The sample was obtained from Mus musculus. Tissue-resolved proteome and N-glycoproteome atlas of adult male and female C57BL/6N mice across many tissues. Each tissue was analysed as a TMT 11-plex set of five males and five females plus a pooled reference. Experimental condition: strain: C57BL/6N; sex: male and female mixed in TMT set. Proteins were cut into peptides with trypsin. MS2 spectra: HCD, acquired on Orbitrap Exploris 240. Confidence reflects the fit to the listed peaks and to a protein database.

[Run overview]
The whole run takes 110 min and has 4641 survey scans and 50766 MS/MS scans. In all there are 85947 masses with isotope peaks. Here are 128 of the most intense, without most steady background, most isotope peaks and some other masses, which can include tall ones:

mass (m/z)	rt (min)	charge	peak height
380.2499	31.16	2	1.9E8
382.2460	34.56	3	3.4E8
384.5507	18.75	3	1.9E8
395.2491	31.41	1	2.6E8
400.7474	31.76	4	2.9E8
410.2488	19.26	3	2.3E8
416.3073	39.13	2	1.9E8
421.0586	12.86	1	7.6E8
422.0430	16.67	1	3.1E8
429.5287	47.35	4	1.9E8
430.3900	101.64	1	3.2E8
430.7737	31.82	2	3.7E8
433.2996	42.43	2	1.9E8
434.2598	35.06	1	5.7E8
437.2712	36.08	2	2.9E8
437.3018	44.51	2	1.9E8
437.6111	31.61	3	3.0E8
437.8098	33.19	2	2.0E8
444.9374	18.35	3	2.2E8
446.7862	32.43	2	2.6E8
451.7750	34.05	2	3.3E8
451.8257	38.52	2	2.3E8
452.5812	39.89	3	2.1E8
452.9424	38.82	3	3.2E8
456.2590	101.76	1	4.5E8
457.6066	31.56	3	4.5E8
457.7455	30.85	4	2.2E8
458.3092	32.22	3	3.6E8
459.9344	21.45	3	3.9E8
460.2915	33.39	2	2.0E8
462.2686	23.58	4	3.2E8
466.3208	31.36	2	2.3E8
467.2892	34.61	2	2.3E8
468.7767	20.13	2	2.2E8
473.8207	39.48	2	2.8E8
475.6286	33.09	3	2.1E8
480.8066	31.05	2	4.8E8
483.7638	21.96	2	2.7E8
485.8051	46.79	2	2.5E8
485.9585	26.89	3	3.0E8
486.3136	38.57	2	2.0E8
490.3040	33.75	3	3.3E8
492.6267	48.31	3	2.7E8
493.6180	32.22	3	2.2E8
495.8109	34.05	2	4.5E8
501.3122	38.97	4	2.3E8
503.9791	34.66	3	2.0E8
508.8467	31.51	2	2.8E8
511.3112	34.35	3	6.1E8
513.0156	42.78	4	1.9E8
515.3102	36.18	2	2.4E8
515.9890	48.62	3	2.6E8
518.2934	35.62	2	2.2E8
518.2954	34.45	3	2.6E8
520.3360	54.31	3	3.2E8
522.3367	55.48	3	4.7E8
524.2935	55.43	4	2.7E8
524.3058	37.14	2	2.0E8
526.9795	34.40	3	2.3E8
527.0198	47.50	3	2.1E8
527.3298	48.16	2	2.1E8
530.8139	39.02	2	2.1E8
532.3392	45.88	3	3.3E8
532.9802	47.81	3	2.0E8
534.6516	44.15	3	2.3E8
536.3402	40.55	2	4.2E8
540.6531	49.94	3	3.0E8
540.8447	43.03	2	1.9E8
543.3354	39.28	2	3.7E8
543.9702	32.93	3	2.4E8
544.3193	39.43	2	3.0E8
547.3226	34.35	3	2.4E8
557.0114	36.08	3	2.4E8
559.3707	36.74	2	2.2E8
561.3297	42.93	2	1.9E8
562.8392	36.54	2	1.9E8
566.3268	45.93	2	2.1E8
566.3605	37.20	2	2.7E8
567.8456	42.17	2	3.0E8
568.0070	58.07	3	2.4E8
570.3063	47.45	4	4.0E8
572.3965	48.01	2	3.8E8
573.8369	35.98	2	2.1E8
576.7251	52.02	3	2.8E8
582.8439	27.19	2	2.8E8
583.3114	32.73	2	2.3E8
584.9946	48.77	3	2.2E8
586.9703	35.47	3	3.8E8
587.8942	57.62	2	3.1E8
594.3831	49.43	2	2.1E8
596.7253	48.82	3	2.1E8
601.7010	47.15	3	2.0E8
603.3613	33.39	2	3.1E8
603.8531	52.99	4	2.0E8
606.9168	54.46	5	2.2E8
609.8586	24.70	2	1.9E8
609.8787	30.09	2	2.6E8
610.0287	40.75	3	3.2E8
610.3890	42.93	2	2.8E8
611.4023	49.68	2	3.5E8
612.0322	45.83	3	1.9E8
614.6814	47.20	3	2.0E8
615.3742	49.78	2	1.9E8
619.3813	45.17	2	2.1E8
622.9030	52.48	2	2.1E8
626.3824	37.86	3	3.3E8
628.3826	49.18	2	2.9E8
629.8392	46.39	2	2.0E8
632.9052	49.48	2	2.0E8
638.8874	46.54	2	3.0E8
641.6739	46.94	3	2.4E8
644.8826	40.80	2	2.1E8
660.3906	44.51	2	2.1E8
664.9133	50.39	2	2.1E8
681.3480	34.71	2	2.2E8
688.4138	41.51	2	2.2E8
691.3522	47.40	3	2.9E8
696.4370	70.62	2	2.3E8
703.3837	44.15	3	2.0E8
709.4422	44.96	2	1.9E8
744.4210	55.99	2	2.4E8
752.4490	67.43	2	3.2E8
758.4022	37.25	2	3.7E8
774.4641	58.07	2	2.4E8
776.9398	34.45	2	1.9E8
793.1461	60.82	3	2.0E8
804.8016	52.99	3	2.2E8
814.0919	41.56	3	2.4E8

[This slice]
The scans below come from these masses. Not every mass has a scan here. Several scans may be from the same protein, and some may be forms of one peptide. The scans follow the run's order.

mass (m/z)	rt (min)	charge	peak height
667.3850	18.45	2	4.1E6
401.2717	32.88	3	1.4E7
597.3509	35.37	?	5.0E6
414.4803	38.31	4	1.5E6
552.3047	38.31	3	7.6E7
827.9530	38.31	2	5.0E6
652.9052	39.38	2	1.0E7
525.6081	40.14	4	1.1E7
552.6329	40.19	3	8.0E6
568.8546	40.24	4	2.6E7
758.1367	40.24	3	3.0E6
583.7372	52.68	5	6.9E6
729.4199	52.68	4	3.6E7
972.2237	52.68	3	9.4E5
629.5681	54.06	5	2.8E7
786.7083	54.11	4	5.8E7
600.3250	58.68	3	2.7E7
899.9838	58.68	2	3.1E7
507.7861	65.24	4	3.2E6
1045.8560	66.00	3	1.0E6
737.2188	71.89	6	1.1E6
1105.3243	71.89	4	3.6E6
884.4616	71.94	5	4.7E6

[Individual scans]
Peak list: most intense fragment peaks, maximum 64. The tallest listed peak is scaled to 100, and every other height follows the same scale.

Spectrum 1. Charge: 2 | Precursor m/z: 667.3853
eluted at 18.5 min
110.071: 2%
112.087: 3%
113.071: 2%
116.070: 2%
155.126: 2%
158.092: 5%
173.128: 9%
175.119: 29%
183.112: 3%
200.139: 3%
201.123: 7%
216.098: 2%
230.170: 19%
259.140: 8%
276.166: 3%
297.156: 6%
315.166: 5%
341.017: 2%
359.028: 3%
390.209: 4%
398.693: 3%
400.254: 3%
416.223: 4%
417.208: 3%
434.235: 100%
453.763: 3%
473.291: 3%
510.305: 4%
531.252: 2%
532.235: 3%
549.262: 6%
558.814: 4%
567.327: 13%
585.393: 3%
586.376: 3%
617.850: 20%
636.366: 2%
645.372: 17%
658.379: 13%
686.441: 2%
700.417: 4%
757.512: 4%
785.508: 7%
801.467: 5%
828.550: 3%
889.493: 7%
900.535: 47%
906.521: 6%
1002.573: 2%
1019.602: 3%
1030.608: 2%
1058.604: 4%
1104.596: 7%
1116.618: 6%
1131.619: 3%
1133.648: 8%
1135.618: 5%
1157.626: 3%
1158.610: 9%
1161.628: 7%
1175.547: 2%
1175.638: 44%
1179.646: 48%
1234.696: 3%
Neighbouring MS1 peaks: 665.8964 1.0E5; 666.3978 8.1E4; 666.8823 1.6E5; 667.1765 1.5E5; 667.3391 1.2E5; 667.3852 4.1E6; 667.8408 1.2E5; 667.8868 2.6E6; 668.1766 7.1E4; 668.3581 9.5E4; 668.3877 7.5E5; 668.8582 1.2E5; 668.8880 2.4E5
Peptide matches:
1. VTNIK[TMT6plex]DGTTR [high]
Peaks accounted for: 112.087 -> imm R-NH3, 158.092 -> y1-NH3, 173.128 -> a2, 175.119 -> y1, 183.112 -> b2-H2O, 201.123 -> b2, 216.098 -> TN internal, 230.170 -> whole tag, 259.140 -> y2-NH3, 276.166 -> y2, 297.156 -> b3-H2O, 315.166 -> b3, 416.223 -> y4-H2O, 417.208 -> y4-NH3, 434.235 -> y4, 453.763 -> y6^2, 473.291 -> K[TMT6plex]D internal, 510.305 -> y7^2, 531.252 -> y5-H2O, 532.235 -> y5-NH3, 549.262 -> y5, 558.814 -> y8-NH3^2, 567.327 -> y8^2, 585.393 -> NIK[TMT6plex] internal, 586.376 -> IK[TMT6plex]D internal, 617.850 -> y9^2, 658.379 -> precursor-H2O^2, 686.441 -> TNIK[TMT6plex] internal, 700.417 -> NIK[TMT6plex]D internal, 757.512 -> a5, 785.508 -> b5, 889.493 -> y6-NH3, 900.535 -> b6, 906.521 -> y6, 1002.573 -> y7-NH3, 1019.602 -> y7, 1030.608 -> a8, 1058.604 -> b8, 1116.618 -> y8-NH3, 1133.648 -> y8, 1234.696 -> y9

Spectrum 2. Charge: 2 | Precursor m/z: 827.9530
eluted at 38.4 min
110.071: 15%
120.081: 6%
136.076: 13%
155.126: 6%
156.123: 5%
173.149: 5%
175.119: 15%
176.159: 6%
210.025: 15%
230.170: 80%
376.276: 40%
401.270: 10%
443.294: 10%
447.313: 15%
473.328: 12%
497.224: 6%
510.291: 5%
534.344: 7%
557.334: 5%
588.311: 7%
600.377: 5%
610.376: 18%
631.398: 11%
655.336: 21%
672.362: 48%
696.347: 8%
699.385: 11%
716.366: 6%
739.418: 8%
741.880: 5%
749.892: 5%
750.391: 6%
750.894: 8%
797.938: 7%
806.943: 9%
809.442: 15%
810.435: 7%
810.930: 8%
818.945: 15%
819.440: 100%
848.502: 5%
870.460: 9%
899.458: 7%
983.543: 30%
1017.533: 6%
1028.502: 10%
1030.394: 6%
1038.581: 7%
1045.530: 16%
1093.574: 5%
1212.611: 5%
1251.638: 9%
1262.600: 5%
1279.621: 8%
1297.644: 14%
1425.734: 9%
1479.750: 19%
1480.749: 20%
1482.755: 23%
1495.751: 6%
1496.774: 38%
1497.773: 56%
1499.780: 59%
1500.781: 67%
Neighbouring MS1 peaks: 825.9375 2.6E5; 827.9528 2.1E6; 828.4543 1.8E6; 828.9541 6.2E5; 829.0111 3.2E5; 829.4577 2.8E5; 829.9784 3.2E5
Peptide matches:
1. [TMT6plex]-GRNDLMEYAK[TMT6plex] [high]
Peaks accounted for: 136.076 -> imm Y, 230.170 -> whole tag, 376.276 -> y1, 443.294 -> b2, 447.313 -> y2, 557.334 -> b3, 610.376 -> y3, 655.336 -> b4-NH3, 672.362 -> b4, 739.418 -> y4, 818.945 -> precursor-H2O^2, 819.440 -> precursor-NH3^2, 870.460 -> y5, 899.458 -> b6-NH3, 983.543 -> y6, 1017.533 -> a7, 1028.502 -> b7-NH3, 1045.530 -> b7, 1212.611 -> y8, 1251.638 -> a9, 1262.600 -> b9-NH3, 1279.621 -> b9

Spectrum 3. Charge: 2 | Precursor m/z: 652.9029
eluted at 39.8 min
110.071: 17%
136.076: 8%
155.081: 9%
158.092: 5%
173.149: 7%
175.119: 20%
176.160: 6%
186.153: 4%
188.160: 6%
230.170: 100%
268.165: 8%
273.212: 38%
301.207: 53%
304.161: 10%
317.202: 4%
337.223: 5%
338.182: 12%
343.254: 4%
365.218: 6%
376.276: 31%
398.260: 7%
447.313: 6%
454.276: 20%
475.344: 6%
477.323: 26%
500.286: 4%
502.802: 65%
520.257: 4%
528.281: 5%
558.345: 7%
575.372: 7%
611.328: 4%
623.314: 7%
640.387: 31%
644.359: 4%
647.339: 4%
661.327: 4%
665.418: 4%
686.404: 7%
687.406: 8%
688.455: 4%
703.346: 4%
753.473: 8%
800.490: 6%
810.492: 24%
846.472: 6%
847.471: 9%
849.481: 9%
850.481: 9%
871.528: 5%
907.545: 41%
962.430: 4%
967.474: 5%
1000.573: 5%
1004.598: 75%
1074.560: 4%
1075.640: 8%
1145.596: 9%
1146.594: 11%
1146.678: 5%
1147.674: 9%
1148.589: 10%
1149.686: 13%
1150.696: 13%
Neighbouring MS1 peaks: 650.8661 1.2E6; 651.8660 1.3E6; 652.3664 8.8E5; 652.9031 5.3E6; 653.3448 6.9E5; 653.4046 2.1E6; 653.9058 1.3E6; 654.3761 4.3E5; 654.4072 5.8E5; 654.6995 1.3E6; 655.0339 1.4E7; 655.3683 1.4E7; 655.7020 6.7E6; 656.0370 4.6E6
Peptide matches:
1. [TMT6plex]-APPGLYTK[TMT6plex] [high]
Peaks accounted for: 136.076 -> imm Y, 155.081 -> PG internal, 230.170 -> whole tag, 268.165 -> PGL internal, 273.212 -> a1, 301.207 -> b1, 365.218 -> PPGL internal, 376.276 -> y1, 398.260 -> b2, 454.276 -> y6^2, 477.323 -> y2, 502.802 -> y7^2, 528.281 -> PPGLY internal, 640.387 -> y3, 665.418 -> b5, 753.473 -> y4, 810.492 -> y5, 907.545 -> y6, 1004.598 -> y7

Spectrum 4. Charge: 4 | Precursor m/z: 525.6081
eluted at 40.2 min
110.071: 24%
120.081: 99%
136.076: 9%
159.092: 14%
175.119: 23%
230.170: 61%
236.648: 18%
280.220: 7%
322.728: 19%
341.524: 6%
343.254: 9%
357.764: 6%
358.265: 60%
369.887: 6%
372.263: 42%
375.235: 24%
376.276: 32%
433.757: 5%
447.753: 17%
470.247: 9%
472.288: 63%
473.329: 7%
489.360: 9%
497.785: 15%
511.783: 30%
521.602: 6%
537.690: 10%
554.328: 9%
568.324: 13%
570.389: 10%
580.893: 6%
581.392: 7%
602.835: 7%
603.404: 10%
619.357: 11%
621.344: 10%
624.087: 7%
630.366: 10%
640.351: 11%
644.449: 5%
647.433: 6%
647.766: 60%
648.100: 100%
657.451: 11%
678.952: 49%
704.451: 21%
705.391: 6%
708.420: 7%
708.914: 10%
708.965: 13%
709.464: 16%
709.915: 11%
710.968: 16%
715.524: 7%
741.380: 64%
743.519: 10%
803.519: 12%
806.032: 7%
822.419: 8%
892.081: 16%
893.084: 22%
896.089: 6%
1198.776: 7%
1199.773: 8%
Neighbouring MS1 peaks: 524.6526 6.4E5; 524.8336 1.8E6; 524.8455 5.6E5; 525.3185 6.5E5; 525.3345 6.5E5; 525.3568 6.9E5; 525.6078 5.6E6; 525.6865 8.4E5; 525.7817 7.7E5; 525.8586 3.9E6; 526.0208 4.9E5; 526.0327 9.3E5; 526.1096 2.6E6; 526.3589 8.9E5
Peptide matches:
1. [TMT6plex]-K[TMT6plex]GVPVK[TMT6plex]VTNIK[TMT6plex] [high]
Peaks accounted for: 230.170 -> whole tag, 322.728 -> b2^2, 358.265 -> y1-H2O, 372.263 -> b3^2, 376.276 -> y1, 489.360 -> y2, 537.690 -> b9^3, 580.893 -> y6^2, 581.392 -> y6^2+i, 603.404 -> y3, 644.449 -> b2, 678.952 -> y8^2, 704.451 -> y4, 715.524 -> a3, 743.519 -> b3, 803.519 -> y5, 806.032 -> b9^2

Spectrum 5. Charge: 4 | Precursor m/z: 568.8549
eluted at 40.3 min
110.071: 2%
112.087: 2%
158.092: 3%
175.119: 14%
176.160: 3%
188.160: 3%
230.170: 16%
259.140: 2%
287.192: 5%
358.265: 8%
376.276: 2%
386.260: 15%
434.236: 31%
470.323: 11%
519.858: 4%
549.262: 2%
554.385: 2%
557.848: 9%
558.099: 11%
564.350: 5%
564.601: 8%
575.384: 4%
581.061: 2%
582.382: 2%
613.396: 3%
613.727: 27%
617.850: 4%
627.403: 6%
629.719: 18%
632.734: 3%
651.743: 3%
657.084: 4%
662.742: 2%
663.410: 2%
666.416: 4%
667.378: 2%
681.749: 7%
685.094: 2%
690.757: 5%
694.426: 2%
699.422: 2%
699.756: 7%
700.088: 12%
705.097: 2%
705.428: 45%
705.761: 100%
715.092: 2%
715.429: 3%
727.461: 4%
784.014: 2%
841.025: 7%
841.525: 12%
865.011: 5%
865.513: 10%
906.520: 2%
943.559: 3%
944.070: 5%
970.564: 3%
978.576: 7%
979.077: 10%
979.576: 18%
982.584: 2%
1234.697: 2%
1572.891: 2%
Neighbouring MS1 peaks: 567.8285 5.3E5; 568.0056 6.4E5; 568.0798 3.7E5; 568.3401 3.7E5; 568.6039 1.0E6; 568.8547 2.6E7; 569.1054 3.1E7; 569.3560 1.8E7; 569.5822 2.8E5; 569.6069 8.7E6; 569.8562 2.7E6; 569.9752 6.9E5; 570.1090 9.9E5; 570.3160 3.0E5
Against scan 1, this peptide measures about 938.63 Da heavier. Shared peaks include scan 1's y1, y4, y5, y6, y9 and y9^2.
Peptide matches:
1. [TMT6plex]-GVPVK[TMT6plex]VTNIK[TMT6plex]DGTTR [high]
Peaks accounted for: 112.087 -> imm R-NH3, 158.092 -> y1-NH3, 175.119 -> y1, 230.170 -> whole tag, 259.140 -> y2-NH3, 287.192 -> b1, 358.265 -> a2, 386.260 -> b2, 434.236 -> y4, 470.323 -> b5^2, 519.858 -> b6^2, 549.262 -> y5, 554.385 -> a4, 564.350 -> y11^3, 564.601 -> precursor-NH3^4, 575.384 -> b10^3, 582.382 -> b4, 613.727 -> b11^3, 617.850 -> y9^2, 627.403 -> b8^2, 629.719 -> y13^3, 632.734 -> b12^3, 662.742 -> y14^3, 666.416 -> b13^3, 906.520 -> y6, 944.070 -> y13^2, 1234.697 -> y9

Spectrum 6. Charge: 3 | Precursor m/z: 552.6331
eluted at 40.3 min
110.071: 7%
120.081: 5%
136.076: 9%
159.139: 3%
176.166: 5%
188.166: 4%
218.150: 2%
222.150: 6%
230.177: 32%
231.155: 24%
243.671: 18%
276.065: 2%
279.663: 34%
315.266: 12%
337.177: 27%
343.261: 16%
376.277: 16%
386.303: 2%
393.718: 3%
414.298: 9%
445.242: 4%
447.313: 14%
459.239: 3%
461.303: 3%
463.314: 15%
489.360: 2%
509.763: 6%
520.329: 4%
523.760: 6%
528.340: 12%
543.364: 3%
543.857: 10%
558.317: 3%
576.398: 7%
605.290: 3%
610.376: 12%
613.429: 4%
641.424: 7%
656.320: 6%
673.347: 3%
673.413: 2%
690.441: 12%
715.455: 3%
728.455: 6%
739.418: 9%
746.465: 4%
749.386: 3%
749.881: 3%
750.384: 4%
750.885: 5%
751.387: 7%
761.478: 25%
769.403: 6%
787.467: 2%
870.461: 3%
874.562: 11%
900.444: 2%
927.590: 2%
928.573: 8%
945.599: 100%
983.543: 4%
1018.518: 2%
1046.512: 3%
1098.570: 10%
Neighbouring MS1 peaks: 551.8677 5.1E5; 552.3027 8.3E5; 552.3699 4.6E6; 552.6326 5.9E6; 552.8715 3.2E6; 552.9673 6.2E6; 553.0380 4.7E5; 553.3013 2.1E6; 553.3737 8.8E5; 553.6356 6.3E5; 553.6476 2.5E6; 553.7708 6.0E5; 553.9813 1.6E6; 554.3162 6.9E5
Relative to scan 2, the neutral mass is about 0.99 Da heavier. Recurring here: that scan's y1, y2, y3, y4, y5 and y6. Shifted by that mass: scan 2's b3 to 558.317, b4 to 673.347, b7 to 1046.512.
Peptide matches:
1. [TMT6plex]-GRN[Deamidated]DLMEYAK[TMT6plex] [high]
Peaks accounted for: 136.076 -> imm Y, 222.150 -> b2^2, 279.663 -> b3^2, 337.177 -> b4^2, 376.277 -> y1, 393.718 -> b5^2, 447.313 -> y2, 459.239 -> b6^2, 523.760 -> b7^2, 558.317 -> b3, 605.290 -> b8^2, 610.376 -> y3, 656.320 -> b4-NH3, 673.347 -> b4, 739.418 -> y4, 769.403 -> b5-NH3, 870.461 -> y5, 900.444 -> b6-NH3, 983.543 -> y6, 1018.518 -> a7, 1046.512 -> b7, 1098.570 -> y7

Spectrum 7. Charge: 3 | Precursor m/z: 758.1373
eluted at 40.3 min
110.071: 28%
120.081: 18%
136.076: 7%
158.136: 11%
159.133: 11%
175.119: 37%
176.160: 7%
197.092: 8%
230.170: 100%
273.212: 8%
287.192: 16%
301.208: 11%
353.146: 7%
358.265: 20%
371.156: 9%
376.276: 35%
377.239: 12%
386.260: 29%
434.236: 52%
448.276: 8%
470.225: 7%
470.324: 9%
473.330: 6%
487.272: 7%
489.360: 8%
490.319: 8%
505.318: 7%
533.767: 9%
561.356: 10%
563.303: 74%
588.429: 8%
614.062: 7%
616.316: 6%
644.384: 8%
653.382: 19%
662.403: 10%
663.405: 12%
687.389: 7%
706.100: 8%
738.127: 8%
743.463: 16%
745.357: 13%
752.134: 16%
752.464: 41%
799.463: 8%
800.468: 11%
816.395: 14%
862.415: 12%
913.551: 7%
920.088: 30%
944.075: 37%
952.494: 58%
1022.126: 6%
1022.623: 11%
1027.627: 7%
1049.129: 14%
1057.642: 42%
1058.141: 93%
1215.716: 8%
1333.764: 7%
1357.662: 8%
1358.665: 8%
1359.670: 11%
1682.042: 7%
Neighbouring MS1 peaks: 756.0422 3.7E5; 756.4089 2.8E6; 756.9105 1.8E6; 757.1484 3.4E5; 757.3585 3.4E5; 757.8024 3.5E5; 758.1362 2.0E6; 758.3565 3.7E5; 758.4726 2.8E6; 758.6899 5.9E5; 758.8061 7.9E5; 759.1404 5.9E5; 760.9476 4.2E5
The same neutral mass as scan 5, at another charge and at about the same time. Recurring here: scan 5's b1, b2, b5^2, y1, y4 and y13^2.
Peptide matches:
1. [TMT6plex]-GVPVK[TMT6plex]VTNIK[TMT6plex]DGTTR [fairly high]
Peaks accounted for: 175.119 -> y1, 230.170 -> whole tag, 287.192 -> b1, 358.265 -> a2, 386.260 -> b2, 434.236 -> y4, 470.324 -> b5^2, 752.134 -> precursor-H2O^3, 752.464 -> precursor-NH3^3, 920.088 -> b11^2, 944.075 -> y13^2, 1333.764 -> y10

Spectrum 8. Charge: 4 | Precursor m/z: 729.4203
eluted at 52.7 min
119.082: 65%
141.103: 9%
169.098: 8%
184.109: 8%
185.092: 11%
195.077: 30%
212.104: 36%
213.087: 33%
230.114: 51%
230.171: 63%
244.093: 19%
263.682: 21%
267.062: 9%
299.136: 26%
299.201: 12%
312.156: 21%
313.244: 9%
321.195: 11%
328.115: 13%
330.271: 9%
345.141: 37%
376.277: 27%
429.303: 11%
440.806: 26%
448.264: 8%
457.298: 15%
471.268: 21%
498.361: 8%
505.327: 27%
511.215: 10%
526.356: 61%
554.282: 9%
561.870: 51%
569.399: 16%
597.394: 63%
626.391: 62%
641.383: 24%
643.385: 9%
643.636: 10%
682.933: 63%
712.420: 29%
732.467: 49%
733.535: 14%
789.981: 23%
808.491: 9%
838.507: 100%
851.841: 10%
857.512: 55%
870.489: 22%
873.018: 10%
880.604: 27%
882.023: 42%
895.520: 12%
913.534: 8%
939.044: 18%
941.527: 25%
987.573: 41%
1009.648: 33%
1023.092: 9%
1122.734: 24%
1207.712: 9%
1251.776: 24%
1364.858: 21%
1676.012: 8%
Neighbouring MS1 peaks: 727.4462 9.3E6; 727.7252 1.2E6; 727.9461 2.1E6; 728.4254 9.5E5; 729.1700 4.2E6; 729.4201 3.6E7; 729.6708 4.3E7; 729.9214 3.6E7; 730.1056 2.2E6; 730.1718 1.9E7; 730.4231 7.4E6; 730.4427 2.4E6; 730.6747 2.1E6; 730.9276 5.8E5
Peptide matches:
1. TQDPAK[TMT6plex]APNSPDVLEIEFK[TMT6plex]K[TMT6plex] [high]
Peaks accounted for: 141.103 -> PA-CO internal, 169.098 -> PA internal, 185.092 -> SP internal, 212.104 -> b2-H2O, 213.087 -> b2-NH3, 230.114 -> b2, 230.171 -> whole tag, 244.093 -> QD internal, 299.136 -> PNS internal, 312.156 -> PDV internal, 328.115 -> b3-NH3, 345.141 -> b3, 376.277 -> y1, 429.303 -> AK[TMT6plex] internal, 440.806 -> y3^2, 471.268 -> b7^2, 505.327 -> y4^2, 511.215 -> PNSPD internal, 526.356 -> PAK[TMT6plex] internal, 554.282 -> PDVLE internal, 561.870 -> y5^2, 597.394 -> PAK[TMT6plex]A internal, 626.391 -> y6^2, 641.383 -> DPAK[TMT6plex] internal, 643.385 -> y17^4, 643.636 -> y17^4+i, 682.933 -> y7^2, 732.467 -> y8^2, 733.535 -> y2, 789.981 -> y9^2, 808.491 -> PAK[TMT6plex]APN internal, 838.507 -> y10^2, 857.512 -> y17^3, 870.489 -> b6, 873.018 -> y11-H2O^2, 880.604 -> y3, 882.023 -> y11^2, 913.534 -> a7, 939.044 -> y12^2, 941.527 -> b7, 987.573 -> y13^2, 1009.648 -> y4, 1023.092 -> y14^2, 1122.734 -> y5, 1251.776 -> y6, 1364.858 -> y7, 1676.012 -> y10

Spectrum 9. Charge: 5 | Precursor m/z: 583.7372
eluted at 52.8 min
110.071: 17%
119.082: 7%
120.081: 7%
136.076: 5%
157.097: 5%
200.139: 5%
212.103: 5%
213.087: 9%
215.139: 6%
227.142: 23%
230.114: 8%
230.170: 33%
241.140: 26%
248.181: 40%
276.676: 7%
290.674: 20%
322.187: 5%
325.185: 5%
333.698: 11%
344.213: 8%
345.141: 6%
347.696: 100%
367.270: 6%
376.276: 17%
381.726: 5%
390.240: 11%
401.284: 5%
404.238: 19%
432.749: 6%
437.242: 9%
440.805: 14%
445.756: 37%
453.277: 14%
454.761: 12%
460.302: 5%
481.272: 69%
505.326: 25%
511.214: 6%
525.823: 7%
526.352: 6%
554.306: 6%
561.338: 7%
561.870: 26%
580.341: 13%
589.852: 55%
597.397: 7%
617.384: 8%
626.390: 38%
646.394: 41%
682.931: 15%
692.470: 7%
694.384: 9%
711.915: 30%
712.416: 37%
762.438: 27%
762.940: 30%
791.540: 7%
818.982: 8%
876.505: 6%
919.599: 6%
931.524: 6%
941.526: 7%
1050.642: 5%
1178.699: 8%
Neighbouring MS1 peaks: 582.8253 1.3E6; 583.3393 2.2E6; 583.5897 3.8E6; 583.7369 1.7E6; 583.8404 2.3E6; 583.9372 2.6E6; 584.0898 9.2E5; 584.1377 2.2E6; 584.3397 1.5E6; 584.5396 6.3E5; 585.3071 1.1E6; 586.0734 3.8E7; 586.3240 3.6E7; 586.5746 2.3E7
Same neutral mass as scan 8, at another charge and at about the same time. Shared peaks include that scan's b3, b7, y1, y3^2, y4^2, y5^2, y6^2 and y7^2.
Peptide matches:
1. TQDPAK[TMT6plex]APNSPDVLEIEFK[TMT6plex]K[TMT6plex] [high]
Peaks accounted for: 120.081 -> imm F, 212.103 -> b2-H2O, 213.087 -> b2-NH3, 230.114 -> b2, 230.170 -> whole tag, 345.141 -> b3, 367.270 -> y2^2, 376.276 -> y1, 440.805 -> y3^2, 505.326 -> y4^2, 561.870 -> y5^2, 617.384 -> y6-H2O^2, 626.390 -> y6^2, 682.931 -> y7^2, 941.526 -> b7

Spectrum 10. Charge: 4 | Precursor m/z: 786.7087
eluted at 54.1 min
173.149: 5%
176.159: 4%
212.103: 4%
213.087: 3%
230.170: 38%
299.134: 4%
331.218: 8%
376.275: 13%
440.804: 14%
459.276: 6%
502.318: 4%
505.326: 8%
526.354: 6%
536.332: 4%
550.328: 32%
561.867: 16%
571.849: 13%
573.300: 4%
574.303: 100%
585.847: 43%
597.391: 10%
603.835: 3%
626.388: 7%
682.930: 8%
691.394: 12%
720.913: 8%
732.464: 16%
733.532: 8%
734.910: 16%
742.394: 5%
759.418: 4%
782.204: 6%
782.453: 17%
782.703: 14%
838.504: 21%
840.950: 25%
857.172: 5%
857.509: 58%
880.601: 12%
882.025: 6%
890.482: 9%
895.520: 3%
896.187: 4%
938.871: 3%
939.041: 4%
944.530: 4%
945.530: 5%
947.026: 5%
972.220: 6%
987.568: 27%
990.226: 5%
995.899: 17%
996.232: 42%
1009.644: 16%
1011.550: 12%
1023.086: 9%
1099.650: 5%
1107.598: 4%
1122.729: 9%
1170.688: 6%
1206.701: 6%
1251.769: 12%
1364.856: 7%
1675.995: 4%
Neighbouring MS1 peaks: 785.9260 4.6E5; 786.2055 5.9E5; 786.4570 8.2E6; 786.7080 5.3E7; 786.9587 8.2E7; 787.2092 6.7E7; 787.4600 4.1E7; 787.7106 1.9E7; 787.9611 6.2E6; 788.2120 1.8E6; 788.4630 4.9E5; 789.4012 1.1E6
Against scan 8, this peptide measures about 229.15 Da heavier. The peaks in common include scan 8's y8^2, y10, y10^2, y11^2, y12^2, y13^2, y14^2 and y17^3. Shifted by that mass, divided by the ion's charge: that scan's b2 to 459.276, b3 to 574.303, b6 to 1099.650, b7 to 1170.688, b7^2 to 585.847.
Peptide matches:
1. [TMT6plex]-TQDPAK[TMT6plex]APNSPDVLEIEFK[TMT6plex]K[TMT6plex] [high]
Peaks accounted for: 212.103 -> PN internal, 213.087 -> DP internal, 230.170 -> whole tag, 299.134 -> PNS internal, 331.218 -> b1, 376.275 -> y1, 440.804 -> y3^2, 459.276 -> b2, 505.326 -> y4^2, 526.354 -> PAK[TMT6plex] internal, 550.328 -> b6^2, 561.867 -> y5^2, 574.303 -> b3, 585.847 -> b7^2, 597.391 -> PAK[TMT6plex]A internal, 626.388 -> y6^2, 682.930 -> y7^2, 691.394 -> b9^2, 732.464 -> y8^2, 733.532 -> y2, 734.910 -> b10^2, 742.394 -> b5, 782.204 -> precursor-H2O^4, 782.453 -> precursor-NH3^4, 782.703 -> precursor-NH3^4+i, 838.504 -> y10^2, 840.950 -> b12^2, 857.509 -> y17^3, 880.601 -> y3, 882.025 -> y11^2, 890.482 -> b13^2, 939.041 -> y12^2, 947.026 -> b14^2, 987.568 -> y13^2, 1009.644 -> y4, 1011.550 -> b15^2, 1023.086 -> y14^2, 1099.650 -> b6, 1122.729 -> y5, 1170.688 -> b7, 1251.769 -> y6, 1364.856 -> y7, 1675.995 -> y10

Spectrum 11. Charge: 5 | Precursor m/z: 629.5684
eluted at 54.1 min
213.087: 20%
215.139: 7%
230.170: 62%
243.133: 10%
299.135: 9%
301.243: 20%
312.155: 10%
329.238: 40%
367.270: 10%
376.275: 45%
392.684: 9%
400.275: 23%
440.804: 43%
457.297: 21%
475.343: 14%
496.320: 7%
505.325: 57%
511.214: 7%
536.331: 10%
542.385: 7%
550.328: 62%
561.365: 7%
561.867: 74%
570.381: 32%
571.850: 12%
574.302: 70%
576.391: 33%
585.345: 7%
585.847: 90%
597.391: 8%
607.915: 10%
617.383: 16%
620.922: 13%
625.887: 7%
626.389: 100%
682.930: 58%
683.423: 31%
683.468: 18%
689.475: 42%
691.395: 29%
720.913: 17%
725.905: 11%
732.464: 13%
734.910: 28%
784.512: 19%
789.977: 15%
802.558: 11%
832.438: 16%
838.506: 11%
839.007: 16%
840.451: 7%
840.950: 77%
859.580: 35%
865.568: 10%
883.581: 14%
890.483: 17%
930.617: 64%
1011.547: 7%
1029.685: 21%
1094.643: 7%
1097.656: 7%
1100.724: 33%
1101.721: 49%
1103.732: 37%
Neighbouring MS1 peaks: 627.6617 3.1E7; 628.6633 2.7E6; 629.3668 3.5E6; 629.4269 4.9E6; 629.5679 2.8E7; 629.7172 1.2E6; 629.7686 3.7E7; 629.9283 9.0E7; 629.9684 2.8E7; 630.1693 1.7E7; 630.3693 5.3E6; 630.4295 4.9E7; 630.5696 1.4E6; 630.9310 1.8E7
The same neutral mass as scan 10, at another charge and at about the same time. The peaks in common include scan 10's y1, y3^2, y4^2, y5^2, y6^2, y7^2, y8^2 and y10^2.
Peptide matches:
1. [TMT6plex]-TQDPAK[TMT6plex]APNSPDVLEIEFK[TMT6plex]K[TMT6plex] [high]
Peaks accounted for: 213.087 -> DP internal, 215.139 -> LE-CO internal, 230.170 -> whole tag, 243.133 -> LE internal, 299.135 -> PNS internal, 312.155 -> PDV internal, 367.270 -> y2^2, 376.275 -> y1, 440.804 -> y3^2, 496.320 -> y4-H2O^2, 505.325 -> y4^2, 511.214 -> PNSPD internal, 550.328 -> b6^2, 561.867 -> y5^2, 574.302 -> b3, 585.847 -> b7^2, 597.391 -> PAK[TMT6plex]A internal, 617.383 -> y6-H2O^2, 626.389 -> y6^2, 682.930 -> y7^2, 691.395 -> b9^2, 725.905 -> b10-H2O^2, 732.464 -> y8^2, 734.910 -> b10^2, 789.977 -> y9^2, 832.438 -> b12-NH3^2, 838.506 -> y10^2, 839.007 -> y10^2+i, 840.950 -> b12^2, 890.483 -> b13^2, 1011.547 -> b15^2
Likely interfering peptide: [TMT6plex]-VAGILTVK[TMT6plex]/2 at m/z 629.93, with 400.275 -> b2, 457.297 -> b3, 475.343 -> y2, 570.381 -> b4, 576.391 -> y3, 683.468 -> b5, 689.475 -> y4, 784.512 -> b6, 802.558 -> y5, 859.580 -> y6, 883.581 -> b7, 930.617 -> y7

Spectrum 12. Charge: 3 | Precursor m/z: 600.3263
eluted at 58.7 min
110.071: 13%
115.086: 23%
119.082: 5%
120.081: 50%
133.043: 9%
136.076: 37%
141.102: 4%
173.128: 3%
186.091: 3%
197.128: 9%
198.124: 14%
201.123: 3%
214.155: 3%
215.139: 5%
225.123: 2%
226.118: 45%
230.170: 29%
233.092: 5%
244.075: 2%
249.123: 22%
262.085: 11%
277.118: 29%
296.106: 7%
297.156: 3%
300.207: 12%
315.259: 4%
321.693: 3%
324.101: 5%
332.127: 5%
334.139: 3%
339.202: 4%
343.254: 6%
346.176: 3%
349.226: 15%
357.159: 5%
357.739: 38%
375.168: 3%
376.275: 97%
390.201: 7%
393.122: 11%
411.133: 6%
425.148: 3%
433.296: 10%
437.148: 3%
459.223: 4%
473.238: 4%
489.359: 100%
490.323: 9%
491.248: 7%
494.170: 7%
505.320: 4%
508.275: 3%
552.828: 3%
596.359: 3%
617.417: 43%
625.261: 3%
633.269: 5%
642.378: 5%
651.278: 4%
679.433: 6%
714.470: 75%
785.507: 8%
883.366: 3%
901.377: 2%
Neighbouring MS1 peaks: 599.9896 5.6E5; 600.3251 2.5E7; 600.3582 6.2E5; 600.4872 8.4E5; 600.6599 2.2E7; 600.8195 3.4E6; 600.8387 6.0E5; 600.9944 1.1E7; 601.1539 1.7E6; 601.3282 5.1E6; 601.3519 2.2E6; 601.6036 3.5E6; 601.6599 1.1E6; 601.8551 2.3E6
Peptide matches:
1. FELTC[Carbamidomethyl]YSLAPQIK[TMT6plex] [high]
Peaks accounted for: 120.081 -> imm F, 133.043 -> imm C(cam), 136.076 -> imm Y, 173.128 -> SL-CO internal, 197.128 -> LT-H2O internal, 198.124 -> PQ-CO internal, 201.123 -> SL internal, 215.139 -> LT internal, 226.118 -> PQ internal, 230.170 -> whole tag, 244.075 -> TC[Carbamidomethyl]-H2O internal, 249.123 -> a2, 262.085 -> TC[Carbamidomethyl] internal, 277.118 -> b2, 296.106 -> C[Carbamidomethyl]Y-CO internal, 297.156 -> APQ internal, 324.101 -> C[Carbamidomethyl]Y internal, 339.202 -> PQI internal, 349.226 -> y4-NH3^2, 357.159 -> LTC[Carbamidomethyl]-H2O internal, 357.739 -> y4^2, 375.168 -> LTC[Carbamidomethyl] internal, 376.275 -> y1, 390.201 -> b3, 393.122 -> C[Carbamidomethyl]YS-H2O internal, 411.133 -> C[Carbamidomethyl]YS internal, 425.148 -> TC[Carbamidomethyl]Y internal, 473.238 -> b4-H2O, 489.359 -> y2, 491.248 -> b4, 617.417 -> y3, 633.269 -> b5-H2O, 651.278 -> b5, 714.470 -> y4, 785.507 -> y5, 883.366 -> b7-H2O, 901.377 -> b7

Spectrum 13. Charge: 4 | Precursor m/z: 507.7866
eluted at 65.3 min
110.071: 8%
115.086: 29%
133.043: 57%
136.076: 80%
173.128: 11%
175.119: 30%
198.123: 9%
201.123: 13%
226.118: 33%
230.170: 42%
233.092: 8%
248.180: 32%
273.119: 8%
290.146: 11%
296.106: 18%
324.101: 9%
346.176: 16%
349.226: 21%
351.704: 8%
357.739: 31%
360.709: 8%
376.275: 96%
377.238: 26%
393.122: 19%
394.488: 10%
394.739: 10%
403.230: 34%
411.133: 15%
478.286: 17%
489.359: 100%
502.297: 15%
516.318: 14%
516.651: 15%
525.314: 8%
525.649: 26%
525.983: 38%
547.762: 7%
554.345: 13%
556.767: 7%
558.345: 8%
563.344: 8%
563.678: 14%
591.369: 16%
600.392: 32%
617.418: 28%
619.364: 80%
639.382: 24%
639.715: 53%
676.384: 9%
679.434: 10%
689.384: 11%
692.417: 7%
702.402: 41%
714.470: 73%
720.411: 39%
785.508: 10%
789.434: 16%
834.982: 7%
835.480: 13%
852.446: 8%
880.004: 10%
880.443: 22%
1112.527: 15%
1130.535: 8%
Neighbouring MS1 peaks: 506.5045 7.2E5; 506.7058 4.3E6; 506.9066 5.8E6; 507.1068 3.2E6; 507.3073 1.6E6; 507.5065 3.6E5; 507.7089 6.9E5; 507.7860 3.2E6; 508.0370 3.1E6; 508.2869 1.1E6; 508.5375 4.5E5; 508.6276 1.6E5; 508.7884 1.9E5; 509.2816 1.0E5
Compared with scan 12, this peptide measures about 229.16 Da heavier. The peaks in common include that scan's y1, y2, y3, y4, y4^2 and y5. Moved by the same mass: that scan's b3 to 619.364, b4 to 720.411, b5 to 880.443, b7 to 1130.535.
Peptide matches:
1. [TMT6plex]-FELTC[Carbamidomethyl]YSLAPQIK[TMT6plex] [high]
Peaks accounted for: 133.043 -> imm C(cam), 136.076 -> imm Y, 173.128 -> SL-CO internal, 198.123 -> PQ-CO internal, 201.123 -> SL internal, 226.118 -> PQ internal, 230.170 -> whole tag, 296.106 -> C[Carbamidomethyl]Y-CO internal, 324.101 -> C[Carbamidomethyl]Y internal, 349.226 -> y4-NH3^2, 357.739 -> y4^2, 376.275 -> y1, 377.238 -> b1, 393.122 -> C[Carbamidomethyl]YS-H2O internal, 411.133 -> C[Carbamidomethyl]YS internal, 478.286 -> a2, 489.359 -> y2, 591.369 -> a3, 600.392 -> y3-NH3, 617.418 -> y3, 619.364 -> b3, 692.417 -> a4, 702.402 -> b4-H2O, 714.470 -> y4, 720.411 -> b4, 785.508 -> y5, 852.446 -> a5, 880.443 -> b5, 1112.527 -> b7-H2O, 1130.535 -> b7

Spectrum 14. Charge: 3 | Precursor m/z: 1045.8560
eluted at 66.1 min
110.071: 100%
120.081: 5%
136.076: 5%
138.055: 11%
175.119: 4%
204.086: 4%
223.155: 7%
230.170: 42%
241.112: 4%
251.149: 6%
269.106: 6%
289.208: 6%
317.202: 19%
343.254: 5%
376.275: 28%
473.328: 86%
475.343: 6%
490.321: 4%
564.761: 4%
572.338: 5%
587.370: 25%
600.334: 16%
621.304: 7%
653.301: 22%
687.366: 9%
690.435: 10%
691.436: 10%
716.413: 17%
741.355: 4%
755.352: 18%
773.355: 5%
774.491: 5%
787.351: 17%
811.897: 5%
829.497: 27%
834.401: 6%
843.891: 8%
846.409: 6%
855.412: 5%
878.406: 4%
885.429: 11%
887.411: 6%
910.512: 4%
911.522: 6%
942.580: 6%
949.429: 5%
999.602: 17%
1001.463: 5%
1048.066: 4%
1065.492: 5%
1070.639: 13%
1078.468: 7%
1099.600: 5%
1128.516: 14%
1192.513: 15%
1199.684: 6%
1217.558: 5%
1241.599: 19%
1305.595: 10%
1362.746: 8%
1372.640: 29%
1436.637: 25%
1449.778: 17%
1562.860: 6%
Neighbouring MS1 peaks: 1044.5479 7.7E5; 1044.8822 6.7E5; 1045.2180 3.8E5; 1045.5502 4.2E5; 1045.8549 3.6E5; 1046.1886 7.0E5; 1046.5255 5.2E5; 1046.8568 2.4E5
Peptide matches:
1. [TMT6plex]-SPWSM[Oxidation]DENLMHISYEAGILENPK[TMT6plex] [high]
Peaks accounted for: 110.071 -> imm H, 136.076 -> imm Y, 223.155 -> HI-CO internal, 230.170 -> whole tag, 241.112 -> MH-CO internal, 251.149 -> HI internal, 269.106 -> MH internal, 289.208 -> a1, 317.202 -> b1, 376.275 -> y1, 473.328 -> y2, 572.338 -> a3, 587.370 -> y3, 600.334 -> b3, 687.366 -> b4, 716.413 -> y4, 787.351 -> b11^2, 829.497 -> y5, 834.401 -> b5, 843.891 -> b12^2, 878.406 -> b13-H2O^2, 885.429 -> b6-CH4SO, 887.411 -> b13^2, 942.580 -> y6, 949.429 -> b6, 999.602 -> y7, 1070.639 -> y8, 1078.468 -> b7, 1128.516 -> b8-CH4SO, 1192.513 -> b8, 1199.684 -> y9, 1241.599 -> b9-CH4SO, 1305.595 -> b9, 1362.746 -> y10, 1372.640 -> b10-CH4SO, 1436.637 -> b10, 1449.778 -> y11, 1562.860 -> y12

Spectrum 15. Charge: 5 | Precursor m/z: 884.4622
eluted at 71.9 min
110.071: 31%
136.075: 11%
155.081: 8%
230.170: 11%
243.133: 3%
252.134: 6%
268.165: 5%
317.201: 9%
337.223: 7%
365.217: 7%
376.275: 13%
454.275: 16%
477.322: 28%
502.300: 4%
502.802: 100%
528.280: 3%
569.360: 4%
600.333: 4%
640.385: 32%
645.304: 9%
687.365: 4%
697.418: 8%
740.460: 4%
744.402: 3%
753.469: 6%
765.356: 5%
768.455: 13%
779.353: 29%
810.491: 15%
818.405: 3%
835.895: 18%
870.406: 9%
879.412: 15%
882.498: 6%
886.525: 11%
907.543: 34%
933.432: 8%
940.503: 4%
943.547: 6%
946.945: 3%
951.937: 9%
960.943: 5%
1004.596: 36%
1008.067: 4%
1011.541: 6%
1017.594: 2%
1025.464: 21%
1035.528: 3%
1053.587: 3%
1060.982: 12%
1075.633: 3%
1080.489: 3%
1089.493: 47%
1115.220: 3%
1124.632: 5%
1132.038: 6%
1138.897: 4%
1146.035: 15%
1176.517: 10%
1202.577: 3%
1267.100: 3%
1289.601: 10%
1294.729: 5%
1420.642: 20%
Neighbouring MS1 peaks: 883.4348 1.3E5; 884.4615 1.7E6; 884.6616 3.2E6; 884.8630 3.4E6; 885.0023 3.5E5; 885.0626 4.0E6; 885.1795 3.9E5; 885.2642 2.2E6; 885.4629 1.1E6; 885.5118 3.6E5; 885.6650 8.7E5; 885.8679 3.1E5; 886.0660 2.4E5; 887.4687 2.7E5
Relative to scan 3, this peptide measures about 3113.48 Da heavier. The peaks in common include that scan's y2, y3, y4, y5, y6, y6^2, y7 and y7^2.
Peptide matches:
1. [TMT6plex]-SPWSMDENLMHISYEAGILENPK[TMT6plex]NQAPPGLYTK[TMT6plex] [high]
Peaks accounted for: 110.071 -> imm H, 136.075 -> imm Y, 155.081 -> PG internal, 230.170 -> whole tag, 243.133 -> LE internal, 252.134 -> PPG internal, 268.165 -> PGL internal, 317.201 -> b1, 365.217 -> PPGL internal, 376.275 -> y1, 454.275 -> y6^2, 477.322 -> y2, 502.802 -> y7^2, 528.280 -> PPGLY internal, 569.360 -> NPK[TMT6plex] internal, 600.333 -> b3, 640.385 -> y3, 687.365 -> b4, 697.418 -> PK[TMT6plex]NQ internal, 753.469 -> y4, 768.455 -> PK[TMT6plex]NQA internal, 779.353 -> b11^2, 810.491 -> y5, 818.405 -> b5, 835.895 -> b12^2, 870.406 -> b13-H2O^2, 879.412 -> b13^2, 886.525 -> y12^2, 907.543 -> y6, 933.432 -> b6, 943.547 -> y13^2, 951.937 -> b14-H2O^2, 960.943 -> b14^2, 1004.596 -> y7, 1008.067 -> y14^2, 1025.464 -> b15^2, 1060.982 -> b16^2, 1075.633 -> y8, 1080.489 -> b17-H2O^2, 1089.493 -> b17^2, 1115.220 -> b25^3, 1138.897 -> b26^3, 1146.035 -> b18^2, 1176.517 -> b8, 1202.577 -> b19^2, 1267.100 -> b20^2, 1289.601 -> b9, 1420.642 -> b10

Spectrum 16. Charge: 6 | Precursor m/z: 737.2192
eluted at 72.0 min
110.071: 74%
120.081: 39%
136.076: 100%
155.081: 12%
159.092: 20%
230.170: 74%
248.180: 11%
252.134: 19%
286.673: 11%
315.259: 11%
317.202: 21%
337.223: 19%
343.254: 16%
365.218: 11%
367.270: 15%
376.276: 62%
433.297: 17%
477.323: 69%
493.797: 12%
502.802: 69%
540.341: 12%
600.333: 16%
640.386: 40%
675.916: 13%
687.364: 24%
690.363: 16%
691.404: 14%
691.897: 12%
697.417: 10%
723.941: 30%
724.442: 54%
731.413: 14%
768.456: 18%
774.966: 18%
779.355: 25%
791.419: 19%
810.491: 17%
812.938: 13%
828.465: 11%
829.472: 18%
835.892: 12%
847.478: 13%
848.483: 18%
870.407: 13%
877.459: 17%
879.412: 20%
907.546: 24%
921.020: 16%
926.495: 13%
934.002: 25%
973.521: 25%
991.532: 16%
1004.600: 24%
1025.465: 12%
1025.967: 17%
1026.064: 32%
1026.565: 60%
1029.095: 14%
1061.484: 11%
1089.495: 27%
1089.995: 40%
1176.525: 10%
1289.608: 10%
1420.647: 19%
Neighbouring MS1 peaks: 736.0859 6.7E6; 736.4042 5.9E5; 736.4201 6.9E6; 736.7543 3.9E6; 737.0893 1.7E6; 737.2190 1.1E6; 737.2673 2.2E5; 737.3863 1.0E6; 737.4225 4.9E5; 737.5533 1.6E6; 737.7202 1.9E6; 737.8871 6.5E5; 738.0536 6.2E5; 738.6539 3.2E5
The same neutral mass as scan 15, at another charge and at about the same time. Recurring here: scan 15's b17^2, y1, y2, y3, y5, y6, y7 and y7^2.
Peptide matches:
1. [TMT6plex]-SPWSMDENLMHISYEAGILENPK[TMT6plex]NQAPPGLYTK[TMT6plex] [high]
Peaks accounted for: 110.071 -> imm H, 136.076 -> imm Y, 155.081 -> PG internal, 159.092 -> imm W, 230.170 -> whole tag, 252.134 -> PPG internal, 317.202 -> b1, 365.218 -> PPGL internal, 376.276 -> y1, 477.323 -> y2, 493.797 -> y7-H2O^2, 502.802 -> y7^2, 600.333 -> b3, 640.386 -> y3, 687.364 -> b4, 697.417 -> PK[TMT6plex]NQ internal, 768.456 -> PK[TMT6plex]NQA internal, 779.355 -> b11^2, 810.491 -> y5, 835.892 -> b12^2, 870.407 -> b13-H2O^2, 879.412 -> b13^2, 907.546 -> y6, 1004.600 -> y7, 1025.465 -> b15^2, 1025.967 -> b15^2+i, 1089.495 -> b17^2, 1089.995 -> b17^2+i, 1176.525 -> b8, 1289.608 -> b9, 1420.647 -> b10

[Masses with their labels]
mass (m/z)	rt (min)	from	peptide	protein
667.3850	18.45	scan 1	VTNIK[TMT6plex]DGTTR	Ass1
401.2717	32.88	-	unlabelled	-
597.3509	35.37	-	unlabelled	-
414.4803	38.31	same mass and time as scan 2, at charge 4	[TMT6plex]-GRNDLMEYAK[TMT6plex]	Ass1
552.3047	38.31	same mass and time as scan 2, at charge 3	[TMT6plex]-GRNDLMEYAK[TMT6plex]	Ass1
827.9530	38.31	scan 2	[TMT6plex]-GRNDLMEYAK[TMT6plex]	Ass1
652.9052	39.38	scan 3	[TMT6plex]-APPGLYTK[TMT6plex]	Ass1
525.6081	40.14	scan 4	[TMT6plex]-K[TMT6plex]GVPVK[TMT6plex]VTNIK[TMT6plex]	Ass1
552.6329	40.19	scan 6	[TMT6plex]-GRN[Deamidated]DLMEYAK[TMT6plex]	Ass1
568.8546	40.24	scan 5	[TMT6plex]-GVPVK[TMT6plex]VTNIK[TMT6plex]DGTTR	Ass1
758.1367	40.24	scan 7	[TMT6plex]-GVPVK[TMT6plex]VTNIK[TMT6plex]DGTTR	Ass1
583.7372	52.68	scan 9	TQDPAK[TMT6plex]APNSPDVLEIEFK[TMT6plex]K[TMT6plex]	Ass1
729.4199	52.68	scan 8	TQDPAK[TMT6plex]APNSPDVLEIEFK[TMT6plex]K[TMT6plex]	Ass1
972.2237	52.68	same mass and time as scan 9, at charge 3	TQDPAK[TMT6plex]APNSPDVLEIEFK[TMT6plex]K[TMT6plex]	Ass1
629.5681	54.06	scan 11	[TMT6plex]-TQDPAK[TMT6plex]APNSPDVLEIEFK[TMT6plex]K[TMT6plex]	Ass1
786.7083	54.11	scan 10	[TMT6plex]-TQDPAK[TMT6plex]APNSPDVLEIEFK[TMT6plex]K[TMT6plex]	Ass1
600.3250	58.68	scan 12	FELTC[Carbamidomethyl]YSLAPQIK[TMT6plex]	Ass1
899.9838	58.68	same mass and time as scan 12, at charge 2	FELTC[Carbamidomethyl]YSLAPQIK[TMT6plex]	Ass1
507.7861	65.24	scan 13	[TMT6plex]-FELTC[Carbamidomethyl]YSLAPQIK[TMT6plex]	Ass1
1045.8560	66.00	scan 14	[TMT6plex]-SPWSM[Oxidation]DENLMHISYEAGILENPK[TMT6plex]	Ass1
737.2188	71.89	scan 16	[TMT6plex]-SPWSMDENLMHISYEAGILENPK[TMT6plex]NQAPPGLYTK[TMT6plex]	Ass1
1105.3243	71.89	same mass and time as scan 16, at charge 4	[TMT6plex]-SPWSMDENLMHISYEAGILENPK[TMT6plex]NQAPPGLYTK[TMT6plex]	Ass1
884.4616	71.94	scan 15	[TMT6plex]-SPWSMDENLMHISYEAGILENPK[TMT6plex]NQAPPGLYTK[TMT6plex]	Ass1

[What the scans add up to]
- Scans 1, 2, 3, 4, 5, 6, 7, 8, 9, 10, 11, 12, 13, 14, 15 and 16: 9 peptides of Argininosuccinate synthase (Ass1, P16460). These scans cover residues 128-140, 156-165 and 177-244 of its 412 residues.